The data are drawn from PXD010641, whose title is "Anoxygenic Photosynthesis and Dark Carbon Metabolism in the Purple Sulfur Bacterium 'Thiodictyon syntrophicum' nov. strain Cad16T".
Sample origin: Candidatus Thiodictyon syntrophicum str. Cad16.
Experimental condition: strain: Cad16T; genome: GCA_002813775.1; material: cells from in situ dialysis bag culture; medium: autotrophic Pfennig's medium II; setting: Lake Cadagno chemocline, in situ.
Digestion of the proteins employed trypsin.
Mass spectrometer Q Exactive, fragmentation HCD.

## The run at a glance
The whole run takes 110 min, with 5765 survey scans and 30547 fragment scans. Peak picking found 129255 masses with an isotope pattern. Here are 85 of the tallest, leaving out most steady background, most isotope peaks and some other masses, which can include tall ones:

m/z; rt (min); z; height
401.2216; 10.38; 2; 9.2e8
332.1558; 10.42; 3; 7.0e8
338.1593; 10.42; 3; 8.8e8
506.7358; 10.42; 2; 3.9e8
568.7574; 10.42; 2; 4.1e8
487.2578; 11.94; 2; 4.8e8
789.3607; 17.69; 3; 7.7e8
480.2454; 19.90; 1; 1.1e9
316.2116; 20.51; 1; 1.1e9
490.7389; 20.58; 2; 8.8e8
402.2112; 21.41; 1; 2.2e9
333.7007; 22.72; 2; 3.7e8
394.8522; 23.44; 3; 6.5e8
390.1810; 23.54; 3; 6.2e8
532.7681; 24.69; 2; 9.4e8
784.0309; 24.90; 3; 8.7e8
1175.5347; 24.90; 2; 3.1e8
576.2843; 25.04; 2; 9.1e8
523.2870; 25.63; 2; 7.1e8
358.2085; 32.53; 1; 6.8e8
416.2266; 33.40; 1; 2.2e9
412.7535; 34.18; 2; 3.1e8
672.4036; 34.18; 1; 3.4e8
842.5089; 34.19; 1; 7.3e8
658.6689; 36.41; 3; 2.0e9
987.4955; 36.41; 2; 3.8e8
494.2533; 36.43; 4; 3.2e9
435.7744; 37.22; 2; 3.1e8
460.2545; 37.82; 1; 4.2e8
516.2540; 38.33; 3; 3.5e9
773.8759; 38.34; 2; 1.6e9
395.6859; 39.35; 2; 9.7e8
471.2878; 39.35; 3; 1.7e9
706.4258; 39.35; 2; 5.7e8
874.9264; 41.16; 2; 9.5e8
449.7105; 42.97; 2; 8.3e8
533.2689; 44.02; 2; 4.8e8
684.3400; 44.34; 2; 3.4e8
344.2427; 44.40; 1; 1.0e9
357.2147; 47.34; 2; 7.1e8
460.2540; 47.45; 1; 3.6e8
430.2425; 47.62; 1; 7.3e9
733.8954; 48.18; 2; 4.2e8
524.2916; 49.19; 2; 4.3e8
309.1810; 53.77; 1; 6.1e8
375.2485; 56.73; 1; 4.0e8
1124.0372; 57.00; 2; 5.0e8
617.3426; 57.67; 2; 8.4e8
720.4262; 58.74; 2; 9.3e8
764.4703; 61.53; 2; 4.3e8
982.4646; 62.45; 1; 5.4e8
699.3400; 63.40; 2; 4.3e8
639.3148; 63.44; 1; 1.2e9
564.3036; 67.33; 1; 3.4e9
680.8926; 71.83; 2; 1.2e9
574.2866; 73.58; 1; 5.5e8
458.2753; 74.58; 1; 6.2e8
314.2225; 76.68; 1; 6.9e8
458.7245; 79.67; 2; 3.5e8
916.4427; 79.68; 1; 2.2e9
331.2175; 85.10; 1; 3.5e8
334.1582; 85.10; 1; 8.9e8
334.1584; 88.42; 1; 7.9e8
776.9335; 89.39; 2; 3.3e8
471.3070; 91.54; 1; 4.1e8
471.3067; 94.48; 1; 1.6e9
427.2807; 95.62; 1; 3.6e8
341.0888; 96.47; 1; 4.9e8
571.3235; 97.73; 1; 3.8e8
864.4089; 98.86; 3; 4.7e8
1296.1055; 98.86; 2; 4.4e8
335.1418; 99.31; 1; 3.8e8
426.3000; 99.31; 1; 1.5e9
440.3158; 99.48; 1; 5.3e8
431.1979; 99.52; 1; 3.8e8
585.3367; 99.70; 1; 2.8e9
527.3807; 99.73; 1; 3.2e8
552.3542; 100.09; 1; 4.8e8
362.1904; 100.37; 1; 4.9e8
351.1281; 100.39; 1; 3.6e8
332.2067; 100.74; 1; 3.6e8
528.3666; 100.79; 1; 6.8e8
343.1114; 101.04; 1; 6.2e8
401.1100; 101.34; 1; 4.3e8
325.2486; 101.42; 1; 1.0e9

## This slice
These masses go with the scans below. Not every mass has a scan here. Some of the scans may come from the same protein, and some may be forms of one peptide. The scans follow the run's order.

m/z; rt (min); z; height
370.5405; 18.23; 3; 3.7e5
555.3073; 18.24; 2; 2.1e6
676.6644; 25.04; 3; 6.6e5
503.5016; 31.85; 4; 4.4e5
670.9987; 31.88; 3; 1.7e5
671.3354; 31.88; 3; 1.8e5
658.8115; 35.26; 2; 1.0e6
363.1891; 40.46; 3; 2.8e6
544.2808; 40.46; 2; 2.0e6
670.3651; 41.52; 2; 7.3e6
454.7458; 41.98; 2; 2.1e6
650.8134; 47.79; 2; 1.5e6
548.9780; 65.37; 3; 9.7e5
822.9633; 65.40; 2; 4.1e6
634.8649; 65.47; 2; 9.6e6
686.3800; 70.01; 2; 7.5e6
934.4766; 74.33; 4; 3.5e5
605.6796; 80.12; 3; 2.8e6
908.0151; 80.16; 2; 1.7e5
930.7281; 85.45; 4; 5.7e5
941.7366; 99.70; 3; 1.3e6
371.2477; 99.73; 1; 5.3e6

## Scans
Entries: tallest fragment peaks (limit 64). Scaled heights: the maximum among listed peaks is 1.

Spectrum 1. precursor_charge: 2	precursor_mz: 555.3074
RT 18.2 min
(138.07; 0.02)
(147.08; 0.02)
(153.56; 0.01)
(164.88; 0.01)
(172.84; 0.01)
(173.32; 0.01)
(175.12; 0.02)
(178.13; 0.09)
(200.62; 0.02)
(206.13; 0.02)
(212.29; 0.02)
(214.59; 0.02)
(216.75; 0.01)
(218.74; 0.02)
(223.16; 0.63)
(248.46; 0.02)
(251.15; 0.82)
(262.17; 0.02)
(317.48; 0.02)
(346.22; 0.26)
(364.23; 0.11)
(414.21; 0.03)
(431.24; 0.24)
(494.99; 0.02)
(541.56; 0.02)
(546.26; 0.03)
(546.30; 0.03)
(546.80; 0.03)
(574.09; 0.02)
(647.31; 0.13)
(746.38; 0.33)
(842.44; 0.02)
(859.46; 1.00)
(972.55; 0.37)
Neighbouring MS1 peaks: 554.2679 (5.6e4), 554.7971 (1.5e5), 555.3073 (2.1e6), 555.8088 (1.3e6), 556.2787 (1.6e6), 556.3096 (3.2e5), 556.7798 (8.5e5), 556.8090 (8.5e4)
Peptide call: HLIVTDQAGR
ID confidence: 99%
Peak identities: y1 at 175.12 | y4 at 431.24 | y5 at 546.26 | y6 at 647.31 | y7 at 746.38 | y8 at 859.46 | y9 at 972.55 | b2 at 251.15 | b3 at 364.23 | y4-NH3 at 414.21 | y8-NH3 at 842.44 | b3-H2O at 346.22 | a2 at 223.16 | parent-H2O++ at 546.30 | parent-NH3++ at 546.80

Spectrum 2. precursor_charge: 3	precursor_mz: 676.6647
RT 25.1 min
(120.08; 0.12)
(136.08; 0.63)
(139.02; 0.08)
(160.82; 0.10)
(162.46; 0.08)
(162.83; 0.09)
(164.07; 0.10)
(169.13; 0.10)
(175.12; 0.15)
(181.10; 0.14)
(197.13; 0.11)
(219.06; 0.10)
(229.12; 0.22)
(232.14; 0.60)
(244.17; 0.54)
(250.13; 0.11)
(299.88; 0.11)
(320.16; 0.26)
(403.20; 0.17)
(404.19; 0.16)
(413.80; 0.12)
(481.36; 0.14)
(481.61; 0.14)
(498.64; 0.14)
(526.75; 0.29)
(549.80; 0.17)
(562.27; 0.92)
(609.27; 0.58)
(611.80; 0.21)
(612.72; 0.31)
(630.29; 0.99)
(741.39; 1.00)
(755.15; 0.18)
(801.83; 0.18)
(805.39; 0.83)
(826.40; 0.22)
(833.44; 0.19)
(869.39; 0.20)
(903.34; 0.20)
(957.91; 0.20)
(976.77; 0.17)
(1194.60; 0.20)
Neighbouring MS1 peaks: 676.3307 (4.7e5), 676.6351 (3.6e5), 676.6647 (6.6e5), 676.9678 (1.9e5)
Peptide call: FAAQHRDPEAVPVSEAM(ox)R as its M+1 isotope
ID confidence: 90%
Peak identities: y1 at 175.12 | y5 at 609.27 | y7 at 805.39 | y7++ at 403.20 | b7 at 826.40 | b9++ at 526.75 | b10++ at 562.27 | b11++ at 611.80 | y7-CH4SO at 741.39 | immonium F at 120.08

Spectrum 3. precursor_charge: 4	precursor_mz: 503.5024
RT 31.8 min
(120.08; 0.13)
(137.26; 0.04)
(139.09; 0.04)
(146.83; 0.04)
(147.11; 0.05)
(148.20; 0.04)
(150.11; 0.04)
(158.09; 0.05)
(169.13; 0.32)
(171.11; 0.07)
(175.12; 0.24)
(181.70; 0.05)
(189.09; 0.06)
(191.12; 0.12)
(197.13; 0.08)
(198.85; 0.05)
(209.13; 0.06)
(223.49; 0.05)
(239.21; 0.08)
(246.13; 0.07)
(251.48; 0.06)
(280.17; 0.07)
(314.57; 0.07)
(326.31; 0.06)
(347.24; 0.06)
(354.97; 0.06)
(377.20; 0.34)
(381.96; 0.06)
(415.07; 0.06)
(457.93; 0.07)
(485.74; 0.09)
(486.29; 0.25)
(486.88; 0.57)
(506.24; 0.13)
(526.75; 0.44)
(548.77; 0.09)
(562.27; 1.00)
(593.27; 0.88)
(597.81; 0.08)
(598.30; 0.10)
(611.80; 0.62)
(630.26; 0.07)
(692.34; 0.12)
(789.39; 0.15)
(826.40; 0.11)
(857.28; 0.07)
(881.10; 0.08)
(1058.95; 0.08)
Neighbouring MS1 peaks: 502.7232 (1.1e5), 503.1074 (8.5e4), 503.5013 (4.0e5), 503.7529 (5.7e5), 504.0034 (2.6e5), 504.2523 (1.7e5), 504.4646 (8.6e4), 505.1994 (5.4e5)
Peptide call: FAAQHRDPEAVPVSEAMR
ID confidence: 99%
Peak identities: y1 at 175.12 | y3 at 377.20 | y4 at 506.24 | y5 at 593.27 | y6 at 692.34 | y7 at 789.39 | b7 at 826.40 | b9++ at 526.75 | b10++ at 562.27 | b11++ at 611.80 | y1-NH3 at 158.09 | a2 at 191.12 | VP-CO internal at 169.13 | AV internal at 171.11 | VP internal at 197.13 | immonium F at 120.08

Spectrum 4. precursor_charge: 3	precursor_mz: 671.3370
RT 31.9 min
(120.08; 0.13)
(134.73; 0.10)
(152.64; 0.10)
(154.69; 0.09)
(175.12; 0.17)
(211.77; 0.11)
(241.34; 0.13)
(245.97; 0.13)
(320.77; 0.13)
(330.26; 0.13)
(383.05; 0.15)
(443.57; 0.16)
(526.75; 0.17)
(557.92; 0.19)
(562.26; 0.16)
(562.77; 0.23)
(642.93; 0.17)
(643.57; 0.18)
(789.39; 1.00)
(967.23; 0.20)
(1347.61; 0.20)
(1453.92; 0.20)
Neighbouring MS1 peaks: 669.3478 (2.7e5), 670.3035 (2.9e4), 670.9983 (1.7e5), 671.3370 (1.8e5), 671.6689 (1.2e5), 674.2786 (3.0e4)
Peptide call: FAAQHRDPEAVPVSEAMR as its M+1 isotope
ID confidence: 60%
Peak identities: y1 at 175.12 | y7 at 789.39 | b9++ at 526.75 | b10++ at 562.26 | immonium F at 120.08 | b10++ iso1 at 562.77

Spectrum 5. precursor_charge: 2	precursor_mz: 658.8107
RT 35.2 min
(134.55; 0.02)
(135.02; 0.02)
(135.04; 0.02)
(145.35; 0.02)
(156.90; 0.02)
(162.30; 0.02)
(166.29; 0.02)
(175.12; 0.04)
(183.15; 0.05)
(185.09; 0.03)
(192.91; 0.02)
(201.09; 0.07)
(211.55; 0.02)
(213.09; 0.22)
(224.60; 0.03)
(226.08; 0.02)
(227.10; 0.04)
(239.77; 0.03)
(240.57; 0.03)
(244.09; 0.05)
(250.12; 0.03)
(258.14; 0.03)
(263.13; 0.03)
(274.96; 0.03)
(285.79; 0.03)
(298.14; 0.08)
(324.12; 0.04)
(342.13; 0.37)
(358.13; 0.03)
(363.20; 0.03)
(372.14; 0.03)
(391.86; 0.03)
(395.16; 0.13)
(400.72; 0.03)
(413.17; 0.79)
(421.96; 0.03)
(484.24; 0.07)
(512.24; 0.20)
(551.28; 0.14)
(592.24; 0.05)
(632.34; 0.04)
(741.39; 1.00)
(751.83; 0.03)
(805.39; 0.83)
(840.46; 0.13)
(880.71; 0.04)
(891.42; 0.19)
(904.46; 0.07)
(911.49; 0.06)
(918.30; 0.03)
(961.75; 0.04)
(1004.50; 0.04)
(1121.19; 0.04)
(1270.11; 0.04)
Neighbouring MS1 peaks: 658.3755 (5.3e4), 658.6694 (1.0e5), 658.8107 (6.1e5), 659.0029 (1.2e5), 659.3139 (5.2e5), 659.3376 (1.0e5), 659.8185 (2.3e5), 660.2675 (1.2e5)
Peptide call: DPEAVPVSEAM(ox)R
ID confidence: 90%
Peak identities: y1 at 175.12 | y7 at 805.39 | y8 at 904.46 | b2 at 213.09 | b3 at 342.13 | b4 at 413.17 | b5 at 512.24 | y5-NH3 at 592.24 | y7-CH4SO at 741.39 | y8-CH4SO at 840.46 | y9-CH4SO at 911.49 | b3-H2O at 324.12 | b4-H2O at 395.16 | a2 at 185.09 | a5 at 484.24 | EA internal at 201.09 | PE internal at 227.10 | PEA internal at 298.14

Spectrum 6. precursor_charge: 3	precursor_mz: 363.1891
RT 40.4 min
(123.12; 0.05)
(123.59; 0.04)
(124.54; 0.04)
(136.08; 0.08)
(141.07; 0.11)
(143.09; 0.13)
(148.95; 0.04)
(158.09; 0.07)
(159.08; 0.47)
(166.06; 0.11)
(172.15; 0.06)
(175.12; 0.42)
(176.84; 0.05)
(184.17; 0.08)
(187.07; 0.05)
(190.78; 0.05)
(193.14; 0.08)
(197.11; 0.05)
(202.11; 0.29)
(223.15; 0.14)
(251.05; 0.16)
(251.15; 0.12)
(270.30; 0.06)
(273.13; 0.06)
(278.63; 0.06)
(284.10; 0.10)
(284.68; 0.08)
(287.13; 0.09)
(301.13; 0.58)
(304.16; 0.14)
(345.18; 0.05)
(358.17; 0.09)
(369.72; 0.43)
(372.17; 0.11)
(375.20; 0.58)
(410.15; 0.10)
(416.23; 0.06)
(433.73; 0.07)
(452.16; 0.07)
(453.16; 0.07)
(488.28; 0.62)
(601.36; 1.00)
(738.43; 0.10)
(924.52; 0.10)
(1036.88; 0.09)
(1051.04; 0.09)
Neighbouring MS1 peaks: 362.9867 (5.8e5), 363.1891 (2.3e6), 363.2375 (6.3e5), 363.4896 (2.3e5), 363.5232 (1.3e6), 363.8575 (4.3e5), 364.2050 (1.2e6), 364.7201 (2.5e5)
Peptide call: DAYHLLAER
ID confidence: 99%
Peak identities: y1 at 175.12 | y2 at 304.16 | y3 at 375.20 | y4 at 488.28 | y5 at 601.36 | y6++ at 369.72 | b2 at 187.07 | y1-NH3 at 158.09 | y2-NH3 at 287.13 | y3-NH3 at 358.17 | a2 at 159.08 | HL-CO internal at 223.15 | HL internal at 251.15 | YH-CO internal at 273.13 | YH internal at 301.13 | AYH internal at 372.17 | immonium Y at 136.08

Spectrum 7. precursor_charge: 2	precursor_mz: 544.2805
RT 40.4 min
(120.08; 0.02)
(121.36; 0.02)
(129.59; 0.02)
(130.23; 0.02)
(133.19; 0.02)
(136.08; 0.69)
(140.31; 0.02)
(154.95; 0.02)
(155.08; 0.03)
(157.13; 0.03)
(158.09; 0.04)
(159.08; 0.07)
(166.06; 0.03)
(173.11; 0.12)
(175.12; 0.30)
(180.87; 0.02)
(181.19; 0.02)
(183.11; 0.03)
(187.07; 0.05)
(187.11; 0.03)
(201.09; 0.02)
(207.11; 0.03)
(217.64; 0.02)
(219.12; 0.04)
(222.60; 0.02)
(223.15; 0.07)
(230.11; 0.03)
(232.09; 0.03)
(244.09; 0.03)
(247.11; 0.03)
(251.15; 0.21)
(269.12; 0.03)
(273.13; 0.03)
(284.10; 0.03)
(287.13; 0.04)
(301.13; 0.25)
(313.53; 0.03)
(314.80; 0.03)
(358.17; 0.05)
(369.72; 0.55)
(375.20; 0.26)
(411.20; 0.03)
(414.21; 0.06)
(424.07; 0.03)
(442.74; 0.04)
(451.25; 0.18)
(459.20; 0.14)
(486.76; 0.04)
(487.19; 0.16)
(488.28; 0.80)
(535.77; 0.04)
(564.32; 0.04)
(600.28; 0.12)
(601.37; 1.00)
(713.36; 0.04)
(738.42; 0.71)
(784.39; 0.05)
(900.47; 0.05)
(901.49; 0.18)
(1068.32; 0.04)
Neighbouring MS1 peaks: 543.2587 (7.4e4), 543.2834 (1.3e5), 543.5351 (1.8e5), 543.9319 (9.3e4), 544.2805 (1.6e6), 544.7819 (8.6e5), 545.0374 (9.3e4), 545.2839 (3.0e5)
The same neutral mass as scan 6, in a different charge state and at about the same time. Recurring here: that scan's b2, y1, y3, y4, y5 and y6++.
Peptide call: DAYHLLAER
ID confidence: 99%
Peak identities: y1 at 175.12 | y3 at 375.20 | y4 at 488.28 | y5 at 601.37 | y6 at 738.42 | y6++ at 369.72 | y7 at 901.49 | y7++ at 451.25 | y8++ at 486.76 | b2 at 187.07 | b4 at 487.19 | b5 at 600.28 | b6 at 713.36 | b7 at 784.39 | y1-NH3 at 158.09 | y2-NH3 at 287.13 | y3-NH3 at 358.17 | y7-NH3++ at 442.74 | a2 at 159.08 | a4 at 459.20 | parent-NH3++ at 535.77 | AE internal at 201.09 | HL-CO internal at 223.15 | HL internal at 251.15 | YH-CO internal at 273.13 | YH internal at 301.13 | YHL internal at 414.21 | immonium Y at 136.08

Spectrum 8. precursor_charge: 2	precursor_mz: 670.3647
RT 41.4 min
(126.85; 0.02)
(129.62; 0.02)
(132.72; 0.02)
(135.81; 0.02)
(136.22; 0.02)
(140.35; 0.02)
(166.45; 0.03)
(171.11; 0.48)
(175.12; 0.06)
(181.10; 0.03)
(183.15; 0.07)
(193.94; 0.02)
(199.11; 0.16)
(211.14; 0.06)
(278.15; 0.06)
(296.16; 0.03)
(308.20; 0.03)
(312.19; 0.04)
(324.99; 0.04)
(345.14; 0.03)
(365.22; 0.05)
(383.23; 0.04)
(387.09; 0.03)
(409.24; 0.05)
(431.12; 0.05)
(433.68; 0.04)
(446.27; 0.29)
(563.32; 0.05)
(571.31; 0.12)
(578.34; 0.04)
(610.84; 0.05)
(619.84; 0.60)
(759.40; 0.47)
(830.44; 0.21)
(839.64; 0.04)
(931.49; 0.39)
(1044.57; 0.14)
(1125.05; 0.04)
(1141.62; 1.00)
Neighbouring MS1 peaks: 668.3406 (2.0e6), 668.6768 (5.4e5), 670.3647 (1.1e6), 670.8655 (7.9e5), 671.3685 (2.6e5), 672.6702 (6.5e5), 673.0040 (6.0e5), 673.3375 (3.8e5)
Peptide call: TPPLTAPTDTAVR
ID confidence: 99%
Peak identities: y1 at 175.12 | y4 at 446.27 | y7 at 759.40 | y8 at 830.44 | y9 at 931.49 | y10 at 1044.57 | y11 at 1141.62 | y11++ at 571.31 | y12++ at 619.84 | b2 at 199.11 | b3 at 296.16 | b4 at 409.24 | y12-H2O++ at 610.84 | b2-H2O at 181.10 | b3-H2O at 278.15 | b6-H2O at 563.32 | a2 at 171.11 | PL-CO internal at 183.15 | PL internal at 211.14 | PPL internal at 308.20 | PLT internal at 312.19 | PLTA internal at 383.23

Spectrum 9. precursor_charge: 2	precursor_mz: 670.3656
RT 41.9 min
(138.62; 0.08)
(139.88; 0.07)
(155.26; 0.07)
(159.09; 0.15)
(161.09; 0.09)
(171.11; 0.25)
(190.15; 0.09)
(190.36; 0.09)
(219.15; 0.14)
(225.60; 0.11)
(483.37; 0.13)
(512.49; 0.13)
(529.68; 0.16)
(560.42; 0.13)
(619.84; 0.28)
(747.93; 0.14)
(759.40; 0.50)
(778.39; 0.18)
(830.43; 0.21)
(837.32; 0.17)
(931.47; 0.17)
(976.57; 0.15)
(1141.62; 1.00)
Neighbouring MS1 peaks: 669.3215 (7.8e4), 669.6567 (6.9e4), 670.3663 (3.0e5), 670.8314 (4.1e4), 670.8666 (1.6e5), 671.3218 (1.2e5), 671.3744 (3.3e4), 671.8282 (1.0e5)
Same precursor as scan 8. Recurring here: that scan's y7, y8, y9, y11 and y12++.
Peptide call: TPPLTAPTDTAVR
ID confidence: 90%
Peak identities: y7 at 759.40 | y8 at 830.43 | y9 at 931.47 | y11 at 1141.62 | y12++ at 619.84 | a2 at 171.11

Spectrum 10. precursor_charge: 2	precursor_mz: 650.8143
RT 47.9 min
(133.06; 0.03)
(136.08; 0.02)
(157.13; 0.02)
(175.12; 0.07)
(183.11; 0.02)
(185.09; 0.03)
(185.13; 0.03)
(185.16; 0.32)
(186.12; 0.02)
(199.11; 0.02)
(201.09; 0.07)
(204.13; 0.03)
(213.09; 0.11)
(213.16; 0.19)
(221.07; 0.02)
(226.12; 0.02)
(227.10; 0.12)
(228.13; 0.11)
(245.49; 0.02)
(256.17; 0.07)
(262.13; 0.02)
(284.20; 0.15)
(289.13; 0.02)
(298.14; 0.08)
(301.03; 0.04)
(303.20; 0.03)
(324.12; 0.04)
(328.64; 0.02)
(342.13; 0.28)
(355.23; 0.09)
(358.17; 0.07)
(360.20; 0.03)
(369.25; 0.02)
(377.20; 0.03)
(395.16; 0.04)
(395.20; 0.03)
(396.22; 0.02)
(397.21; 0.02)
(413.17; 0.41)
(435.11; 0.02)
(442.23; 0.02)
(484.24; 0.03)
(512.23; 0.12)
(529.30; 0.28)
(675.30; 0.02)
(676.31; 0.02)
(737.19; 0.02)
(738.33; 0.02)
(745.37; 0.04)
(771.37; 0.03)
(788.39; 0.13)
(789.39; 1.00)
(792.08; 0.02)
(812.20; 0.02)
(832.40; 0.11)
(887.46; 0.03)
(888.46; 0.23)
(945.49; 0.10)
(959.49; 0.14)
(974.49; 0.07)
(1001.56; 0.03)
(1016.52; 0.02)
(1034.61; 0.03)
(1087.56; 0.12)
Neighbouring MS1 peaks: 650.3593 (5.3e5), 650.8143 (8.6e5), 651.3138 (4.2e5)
Relative to scan 5, the neutral mass is about 15.99 Da lighter. Recurring here: that scan's b2, b3, b4, b5 and y1. Moved by the same mass: that scan's y7 to 789.39, y8 to 888.46.
Peptide call: DPEAVPVSEAMR
ID confidence: 99%
Peak identities: y1 at 175.12 | y3 at 377.20 | y7 at 789.39 | y7++ at 395.20 | y8 at 888.46 | y9 at 959.49 | b2 at 213.09 | b3 at 342.13 | b4 at 413.17 | b5 at 512.23 | y2-NH3 at 289.13 | b3-H2O at 324.12 | b4-H2O at 395.16 | a2 at 185.09 | a5 at 484.24 | PE-CO internal at 199.11 | EA internal at 201.09 | PE internal at 227.10 | PEA internal at 298.14 | PEAV internal at 397.21
Looks chimeric with: VIAALSTDPEVGK (2+, m/z 650.36): y2 at 204.13 | b2 at 213.16 | b3 at 284.20 | y3 at 303.20 | b4 at 355.23 | y5 at 529.30 | y7 at 745.37 | y8 at 832.40 | y9 at 945.49 | y10 at 1016.52 | y11 at 1087.56

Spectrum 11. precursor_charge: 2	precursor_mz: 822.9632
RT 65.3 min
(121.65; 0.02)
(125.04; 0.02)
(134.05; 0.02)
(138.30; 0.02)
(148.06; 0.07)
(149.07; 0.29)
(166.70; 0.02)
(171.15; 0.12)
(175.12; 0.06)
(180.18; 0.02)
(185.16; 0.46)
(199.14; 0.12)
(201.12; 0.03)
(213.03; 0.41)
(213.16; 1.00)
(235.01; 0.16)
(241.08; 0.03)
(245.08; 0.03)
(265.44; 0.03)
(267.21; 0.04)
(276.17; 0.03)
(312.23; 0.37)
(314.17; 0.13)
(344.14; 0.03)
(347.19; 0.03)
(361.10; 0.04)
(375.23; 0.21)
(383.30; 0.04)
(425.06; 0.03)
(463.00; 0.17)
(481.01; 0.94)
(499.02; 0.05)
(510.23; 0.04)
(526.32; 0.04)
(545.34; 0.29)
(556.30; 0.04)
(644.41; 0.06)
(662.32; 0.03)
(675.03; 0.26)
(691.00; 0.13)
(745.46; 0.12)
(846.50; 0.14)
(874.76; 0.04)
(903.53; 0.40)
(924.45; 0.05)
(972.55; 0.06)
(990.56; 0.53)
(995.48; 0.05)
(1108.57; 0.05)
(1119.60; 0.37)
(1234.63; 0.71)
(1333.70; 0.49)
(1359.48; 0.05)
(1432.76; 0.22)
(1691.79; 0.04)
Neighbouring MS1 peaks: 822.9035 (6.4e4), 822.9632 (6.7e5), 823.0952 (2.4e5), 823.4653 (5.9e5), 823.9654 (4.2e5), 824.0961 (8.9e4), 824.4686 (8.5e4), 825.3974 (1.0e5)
Peptide call: LVVVDESGTTVGIVTR
ID confidence: 99%
Peak identities: y1 at 175.12 | y2 at 276.17 | y3 at 375.23 | y5 at 545.34 | y6 at 644.41 | y7 at 745.46 | y8 at 846.50 | y9 at 903.53 | y10 at 990.56 | y11 at 1119.60 | y12 at 1234.63 | y13 at 1333.70 | y14 at 1432.76 | b2 at 213.16 | b3 at 312.23 | b5 at 526.32 | y10-H2O at 972.55 | a2 at 185.16 | VV-CO internal at 171.15 | VV internal at 199.14 | TV internal at 201.12 | DE internal at 245.08 | VVD internal at 314.17 | VDE internal at 344.14

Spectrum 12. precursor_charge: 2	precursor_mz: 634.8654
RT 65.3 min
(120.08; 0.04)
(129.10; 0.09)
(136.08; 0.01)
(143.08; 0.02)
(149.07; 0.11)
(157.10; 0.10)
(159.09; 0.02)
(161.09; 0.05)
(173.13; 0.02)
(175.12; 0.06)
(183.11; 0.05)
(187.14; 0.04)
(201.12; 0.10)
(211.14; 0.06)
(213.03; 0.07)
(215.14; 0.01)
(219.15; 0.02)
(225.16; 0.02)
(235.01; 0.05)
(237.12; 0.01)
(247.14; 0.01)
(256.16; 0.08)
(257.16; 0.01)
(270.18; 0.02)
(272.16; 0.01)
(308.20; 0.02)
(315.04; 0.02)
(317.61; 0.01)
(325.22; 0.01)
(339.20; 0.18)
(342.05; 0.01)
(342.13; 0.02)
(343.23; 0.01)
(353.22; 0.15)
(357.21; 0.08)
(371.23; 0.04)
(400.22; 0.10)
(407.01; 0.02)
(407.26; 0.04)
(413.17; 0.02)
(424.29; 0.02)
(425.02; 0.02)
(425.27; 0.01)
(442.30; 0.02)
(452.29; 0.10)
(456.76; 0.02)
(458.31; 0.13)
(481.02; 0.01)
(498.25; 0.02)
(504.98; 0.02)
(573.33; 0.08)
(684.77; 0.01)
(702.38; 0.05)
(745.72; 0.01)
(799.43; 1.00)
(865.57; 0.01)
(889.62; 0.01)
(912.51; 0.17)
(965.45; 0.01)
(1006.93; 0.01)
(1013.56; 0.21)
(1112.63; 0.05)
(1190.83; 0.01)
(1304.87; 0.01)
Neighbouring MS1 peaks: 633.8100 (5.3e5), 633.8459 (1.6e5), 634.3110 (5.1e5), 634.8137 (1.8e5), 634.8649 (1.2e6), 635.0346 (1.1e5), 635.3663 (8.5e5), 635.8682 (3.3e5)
Peptide call: GVVTLPEDALVR
ID confidence: 99%
Peak identities: y1 at 175.12 | y4 at 458.31 | y5 at 573.33 | y6 at 702.38 | y7 at 799.43 | y7++ at 400.22 | y8 at 912.51 | y8++ at 456.76 | y9 at 1013.56 | y10 at 1112.63 | b2 at 157.10 | b3 at 256.16 | b4 at 357.21 | y2-NH3 at 257.16 | b4-H2O at 339.20 | b5-H2O at 452.29 | a2 at 129.10 | VT-CO internal at 173.13 | VT-H2O internal at 183.11 | TL-CO internal at 187.14 | VT internal at 201.12 | LP internal at 211.14 | TL internal at 215.14 | PED internal at 342.13 | PEDA internal at 413.17

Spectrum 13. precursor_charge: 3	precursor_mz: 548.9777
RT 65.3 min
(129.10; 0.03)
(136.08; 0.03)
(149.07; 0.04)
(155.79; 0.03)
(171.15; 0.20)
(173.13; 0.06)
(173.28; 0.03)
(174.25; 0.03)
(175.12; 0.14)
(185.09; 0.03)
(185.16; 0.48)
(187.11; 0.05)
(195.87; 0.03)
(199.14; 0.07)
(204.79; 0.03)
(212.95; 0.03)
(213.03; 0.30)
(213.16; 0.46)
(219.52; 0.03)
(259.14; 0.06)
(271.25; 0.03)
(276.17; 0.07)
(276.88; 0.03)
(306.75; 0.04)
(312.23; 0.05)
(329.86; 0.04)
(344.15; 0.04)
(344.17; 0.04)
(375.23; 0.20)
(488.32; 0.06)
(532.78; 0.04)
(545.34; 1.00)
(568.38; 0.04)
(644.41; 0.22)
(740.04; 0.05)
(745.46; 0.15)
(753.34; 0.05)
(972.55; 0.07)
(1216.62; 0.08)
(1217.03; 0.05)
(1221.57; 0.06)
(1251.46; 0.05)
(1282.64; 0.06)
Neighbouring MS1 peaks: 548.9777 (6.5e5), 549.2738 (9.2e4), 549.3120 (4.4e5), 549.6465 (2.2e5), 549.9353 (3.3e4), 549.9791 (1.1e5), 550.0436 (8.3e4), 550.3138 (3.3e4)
The same neutral mass as scan 11, in a different charge state and at about the same time. The peaks in common include that scan's b2, b3, y1, y2, y3, y5, y6 and y7.
Peptide call: LVVVDESGTTVGIVTR
ID confidence: 99%
Peak identities: y1 at 175.12 | y2 at 276.17 | y3 at 375.23 | y4 at 488.32 | y5 at 545.34 | y6 at 644.41 | y7 at 745.46 | b2 at 213.16 | b3 at 312.23 | y2-NH3 at 259.14 | y10-H2O at 972.55 | y12-H2O at 1216.62 | a2 at 185.16 | VV-CO internal at 171.15 | VV internal at 199.14 | VDE internal at 344.15

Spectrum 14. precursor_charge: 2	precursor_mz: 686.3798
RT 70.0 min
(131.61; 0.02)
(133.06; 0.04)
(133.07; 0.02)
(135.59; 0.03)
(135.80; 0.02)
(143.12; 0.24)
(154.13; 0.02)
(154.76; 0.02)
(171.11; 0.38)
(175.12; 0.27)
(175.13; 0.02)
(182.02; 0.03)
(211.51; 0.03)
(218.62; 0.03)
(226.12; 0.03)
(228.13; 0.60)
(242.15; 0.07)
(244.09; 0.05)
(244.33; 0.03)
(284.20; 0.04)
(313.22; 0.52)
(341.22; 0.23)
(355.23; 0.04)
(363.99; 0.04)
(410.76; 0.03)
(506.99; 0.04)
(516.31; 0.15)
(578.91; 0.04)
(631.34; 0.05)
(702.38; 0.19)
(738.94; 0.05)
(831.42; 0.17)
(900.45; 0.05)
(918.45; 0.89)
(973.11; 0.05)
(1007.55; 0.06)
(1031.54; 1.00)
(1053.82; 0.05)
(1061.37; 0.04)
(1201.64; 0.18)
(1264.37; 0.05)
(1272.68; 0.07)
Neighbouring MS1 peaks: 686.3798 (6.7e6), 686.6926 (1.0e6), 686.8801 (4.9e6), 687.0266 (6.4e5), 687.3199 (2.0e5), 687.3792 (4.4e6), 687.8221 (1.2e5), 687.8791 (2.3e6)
Peptide call: VAGIISEADLIDR
ID confidence: 99%
Peak identities: y1 at 175.12 | y4 at 516.31 | y5 at 631.34 | y6 at 702.38 | y7 at 831.42 | y8 at 918.45 | y9 at 1031.54 | y11 at 1201.64 | y12 at 1272.68 | b2 at 171.11 | b3 at 228.13 | b4 at 341.22 | y8-H2O at 900.45 | a2 at 143.12 | a4 at 313.22 | AGI internal at 242.15 | GII internal at 284.20 | AGII internal at 355.23

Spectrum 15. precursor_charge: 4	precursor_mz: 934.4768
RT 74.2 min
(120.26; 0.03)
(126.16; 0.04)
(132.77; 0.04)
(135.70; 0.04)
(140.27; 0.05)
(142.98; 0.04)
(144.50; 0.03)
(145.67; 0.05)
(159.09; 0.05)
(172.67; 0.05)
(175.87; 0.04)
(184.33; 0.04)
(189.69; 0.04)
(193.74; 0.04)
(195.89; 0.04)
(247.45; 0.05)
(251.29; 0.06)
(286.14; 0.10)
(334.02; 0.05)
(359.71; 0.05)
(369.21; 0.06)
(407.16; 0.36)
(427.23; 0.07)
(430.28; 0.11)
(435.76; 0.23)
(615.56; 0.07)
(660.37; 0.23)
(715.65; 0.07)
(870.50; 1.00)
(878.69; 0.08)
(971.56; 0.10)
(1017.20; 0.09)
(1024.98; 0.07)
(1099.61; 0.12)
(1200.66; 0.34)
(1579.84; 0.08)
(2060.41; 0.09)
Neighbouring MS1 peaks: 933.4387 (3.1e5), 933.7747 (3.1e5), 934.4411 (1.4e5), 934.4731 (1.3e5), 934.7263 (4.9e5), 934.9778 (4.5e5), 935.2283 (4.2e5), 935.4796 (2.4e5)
Peptide call: LGDEGVDLVVTHM(ox)SGIM(ox)SHPVQTVTGATPLTEAIAR
ID confidence: 60%
Peak identities: y4 at 430.28 | y6 at 660.37 | y8 at 870.50 | y8++ at 435.76 | y9 at 971.56 | y11 at 1099.61 | y12 at 1200.66 | y29+++ at 1017.20 | b3 at 286.14

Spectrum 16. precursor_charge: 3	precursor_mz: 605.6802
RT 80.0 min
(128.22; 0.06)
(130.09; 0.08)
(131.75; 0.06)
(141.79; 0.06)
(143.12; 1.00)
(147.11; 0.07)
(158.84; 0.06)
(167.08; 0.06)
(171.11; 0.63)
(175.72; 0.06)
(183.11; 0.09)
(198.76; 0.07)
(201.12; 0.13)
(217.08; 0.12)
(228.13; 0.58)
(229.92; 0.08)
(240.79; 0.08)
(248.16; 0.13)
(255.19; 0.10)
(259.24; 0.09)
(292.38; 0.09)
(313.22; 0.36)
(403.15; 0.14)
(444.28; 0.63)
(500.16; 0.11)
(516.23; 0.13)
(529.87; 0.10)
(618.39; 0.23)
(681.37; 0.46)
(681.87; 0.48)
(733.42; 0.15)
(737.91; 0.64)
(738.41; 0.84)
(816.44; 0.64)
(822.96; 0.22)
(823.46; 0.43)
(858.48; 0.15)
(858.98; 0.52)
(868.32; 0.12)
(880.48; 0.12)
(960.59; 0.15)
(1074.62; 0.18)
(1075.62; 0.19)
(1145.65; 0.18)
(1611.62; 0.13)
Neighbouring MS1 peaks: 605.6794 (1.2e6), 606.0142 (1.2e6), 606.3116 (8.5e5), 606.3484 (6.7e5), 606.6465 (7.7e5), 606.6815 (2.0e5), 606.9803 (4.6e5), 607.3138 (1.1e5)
Compared with scan 14, the neutral mass is about 443.27 Da heavier. Recurring here: scan 14's b2 and b3. Shifted by that mass: that scan's y1 to 618.39 (y5 here), y5 to 1074.62 (y9 here), y6 to 1145.65 (y10 here).
Peptide call: VAGIISEADLIDRLTTK
ID confidence: 99%
Peak identities: y1 at 147.11 | y2 at 248.16 | y5 at 618.39 | y6 at 733.42 | y9 at 1074.62 | y10 at 1145.65 | y12++ at 681.37 | y13++ at 737.91 | y15++ at 822.96 | y16++ at 858.48 | b2 at 171.11 | b3 at 228.13 | y1-NH3 at 130.09 | y4-H2O at 444.28 | a2 at 143.12 | IS-H2O internal at 183.11 | IS internal at 201.12 | SE internal at 217.08 | SEAD internal at 403.15 | y12++ iso1 at 681.87 | y13++ iso1 at 738.41 | y9 iso1 at 1075.62

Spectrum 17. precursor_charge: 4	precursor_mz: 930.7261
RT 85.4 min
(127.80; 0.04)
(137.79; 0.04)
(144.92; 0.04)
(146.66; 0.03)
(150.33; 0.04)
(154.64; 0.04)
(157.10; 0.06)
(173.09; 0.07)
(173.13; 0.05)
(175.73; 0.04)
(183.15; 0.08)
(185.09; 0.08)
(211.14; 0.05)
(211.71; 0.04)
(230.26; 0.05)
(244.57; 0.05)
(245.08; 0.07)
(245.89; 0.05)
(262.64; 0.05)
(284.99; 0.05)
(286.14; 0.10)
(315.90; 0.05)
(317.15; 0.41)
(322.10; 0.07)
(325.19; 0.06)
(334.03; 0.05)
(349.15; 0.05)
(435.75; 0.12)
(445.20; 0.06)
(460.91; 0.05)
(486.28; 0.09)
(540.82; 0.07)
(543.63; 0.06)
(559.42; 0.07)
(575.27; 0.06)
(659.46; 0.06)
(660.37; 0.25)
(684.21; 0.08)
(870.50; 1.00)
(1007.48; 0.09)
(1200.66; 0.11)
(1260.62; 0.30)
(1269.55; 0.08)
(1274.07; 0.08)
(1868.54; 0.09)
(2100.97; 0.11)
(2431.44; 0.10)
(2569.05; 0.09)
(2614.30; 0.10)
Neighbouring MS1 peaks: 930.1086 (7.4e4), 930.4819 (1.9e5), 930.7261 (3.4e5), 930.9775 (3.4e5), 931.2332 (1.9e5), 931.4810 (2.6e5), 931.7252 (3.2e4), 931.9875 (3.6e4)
Peptide call: LGDEGVDLVVTHMSGIM(ox)SHPVQTVTGATPLTEAIAR as its M+1 isotope
ID confidence: 30%
Competing matches: LGDEGVDLVVTHM(ox)SGIMSHPVQTVTGATPLTEAIAR as its M+1 isotope (confidence 30%)
These differ only in where the modification sits.
Peak identities under the best match: y6 at 660.37 | y8 at 870.50 | y8++ at 435.75 | y9++ at 486.28 | y12 at 1200.66 | b3 at 286.14 | PVQ internal at 325.19

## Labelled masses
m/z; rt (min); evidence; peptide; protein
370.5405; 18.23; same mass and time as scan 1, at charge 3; HLIVTDQAGR; CBS domain-containing protein (A0A2K8UC31)
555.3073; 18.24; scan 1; HLIVTDQAGR; CBS domain-containing protein (A0A2K8UC31)
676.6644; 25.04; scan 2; FAAQHRDPEAVPVSEAM(ox)R as its M+1 isotope; CBS domain-containing protein (A0A2K8UC31)
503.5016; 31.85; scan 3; FAAQHRDPEAVPVSEAMR; CBS domain-containing protein (A0A2K8UC31)
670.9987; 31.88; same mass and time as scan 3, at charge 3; FAAQHRDPEAVPVSEAMR; CBS domain-containing protein (A0A2K8UC31)
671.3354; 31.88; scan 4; FAAQHRDPEAVPVSEAMR as its M+1 isotope (uncertain); CBS domain-containing protein (A0A2K8UC31), if the peptide is right
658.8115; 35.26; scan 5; DPEAVPVSEAM(ox)R; CBS domain-containing protein (A0A2K8UC31)
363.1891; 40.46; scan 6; DAYHLLAER; CBS domain-containing protein (A0A2K8UC31)
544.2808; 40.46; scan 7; DAYHLLAER; CBS domain-containing protein (A0A2K8UC31)
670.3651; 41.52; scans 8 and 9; TPPLTAPTDTAVR; CBS domain-containing protein (A0A2K8UC31)
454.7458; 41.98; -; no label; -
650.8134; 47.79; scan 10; DPEAVPVSEAMR; CBS domain-containing protein (A0A2K8UC31)
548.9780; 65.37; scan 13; LVVVDESGTTVGIVTR; CBS domain-containing protein (A0A2K8UC31)
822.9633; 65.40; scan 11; LVVVDESGTTVGIVTR; CBS domain-containing protein (A0A2K8UC31)
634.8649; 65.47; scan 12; GVVTLPEDALVR; CBS domain-containing protein (A0A2K8UC31)
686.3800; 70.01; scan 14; VAGIISEADLIDR; CBS domain-containing protein (A0A2K8UC31)
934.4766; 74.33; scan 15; LGDEGVDLVVTHM(ox)SGIM(ox)SHPVQTVTGATPLTEAIAR (uncertain); CBS domain-containing protein (A0A2K8UC31), if the peptide is right
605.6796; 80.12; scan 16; VAGIISEADLIDRLTTK; CBS domain-containing protein (A0A2K8UC31)
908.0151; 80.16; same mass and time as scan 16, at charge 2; VAGIISEADLIDRLTTK; CBS domain-containing protein (A0A2K8UC31)
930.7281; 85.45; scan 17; LGDEGVDLVVTHMSGIM(ox)SHPVQTVTGATPLTEAIAR as its M+1 isotope (only a guess); CBS domain-containing protein (A0A2K8UC31), if the peptide is right
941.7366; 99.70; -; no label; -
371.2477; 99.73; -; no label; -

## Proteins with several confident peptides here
- Scans 1, 2, 3, 5, 6, 7, 8, 9, 10, 11, 12, 13, 14 and 16: 9 peptides of CBS domain-containing protein (THSYN_20370, A0A2K8UC31, Candidatus Thiodictyon). These scans cover residues 72-111, 115-141, 156-167 and 245-260 of its 269 residues. Scans 4, 15 and 17 may belong here too.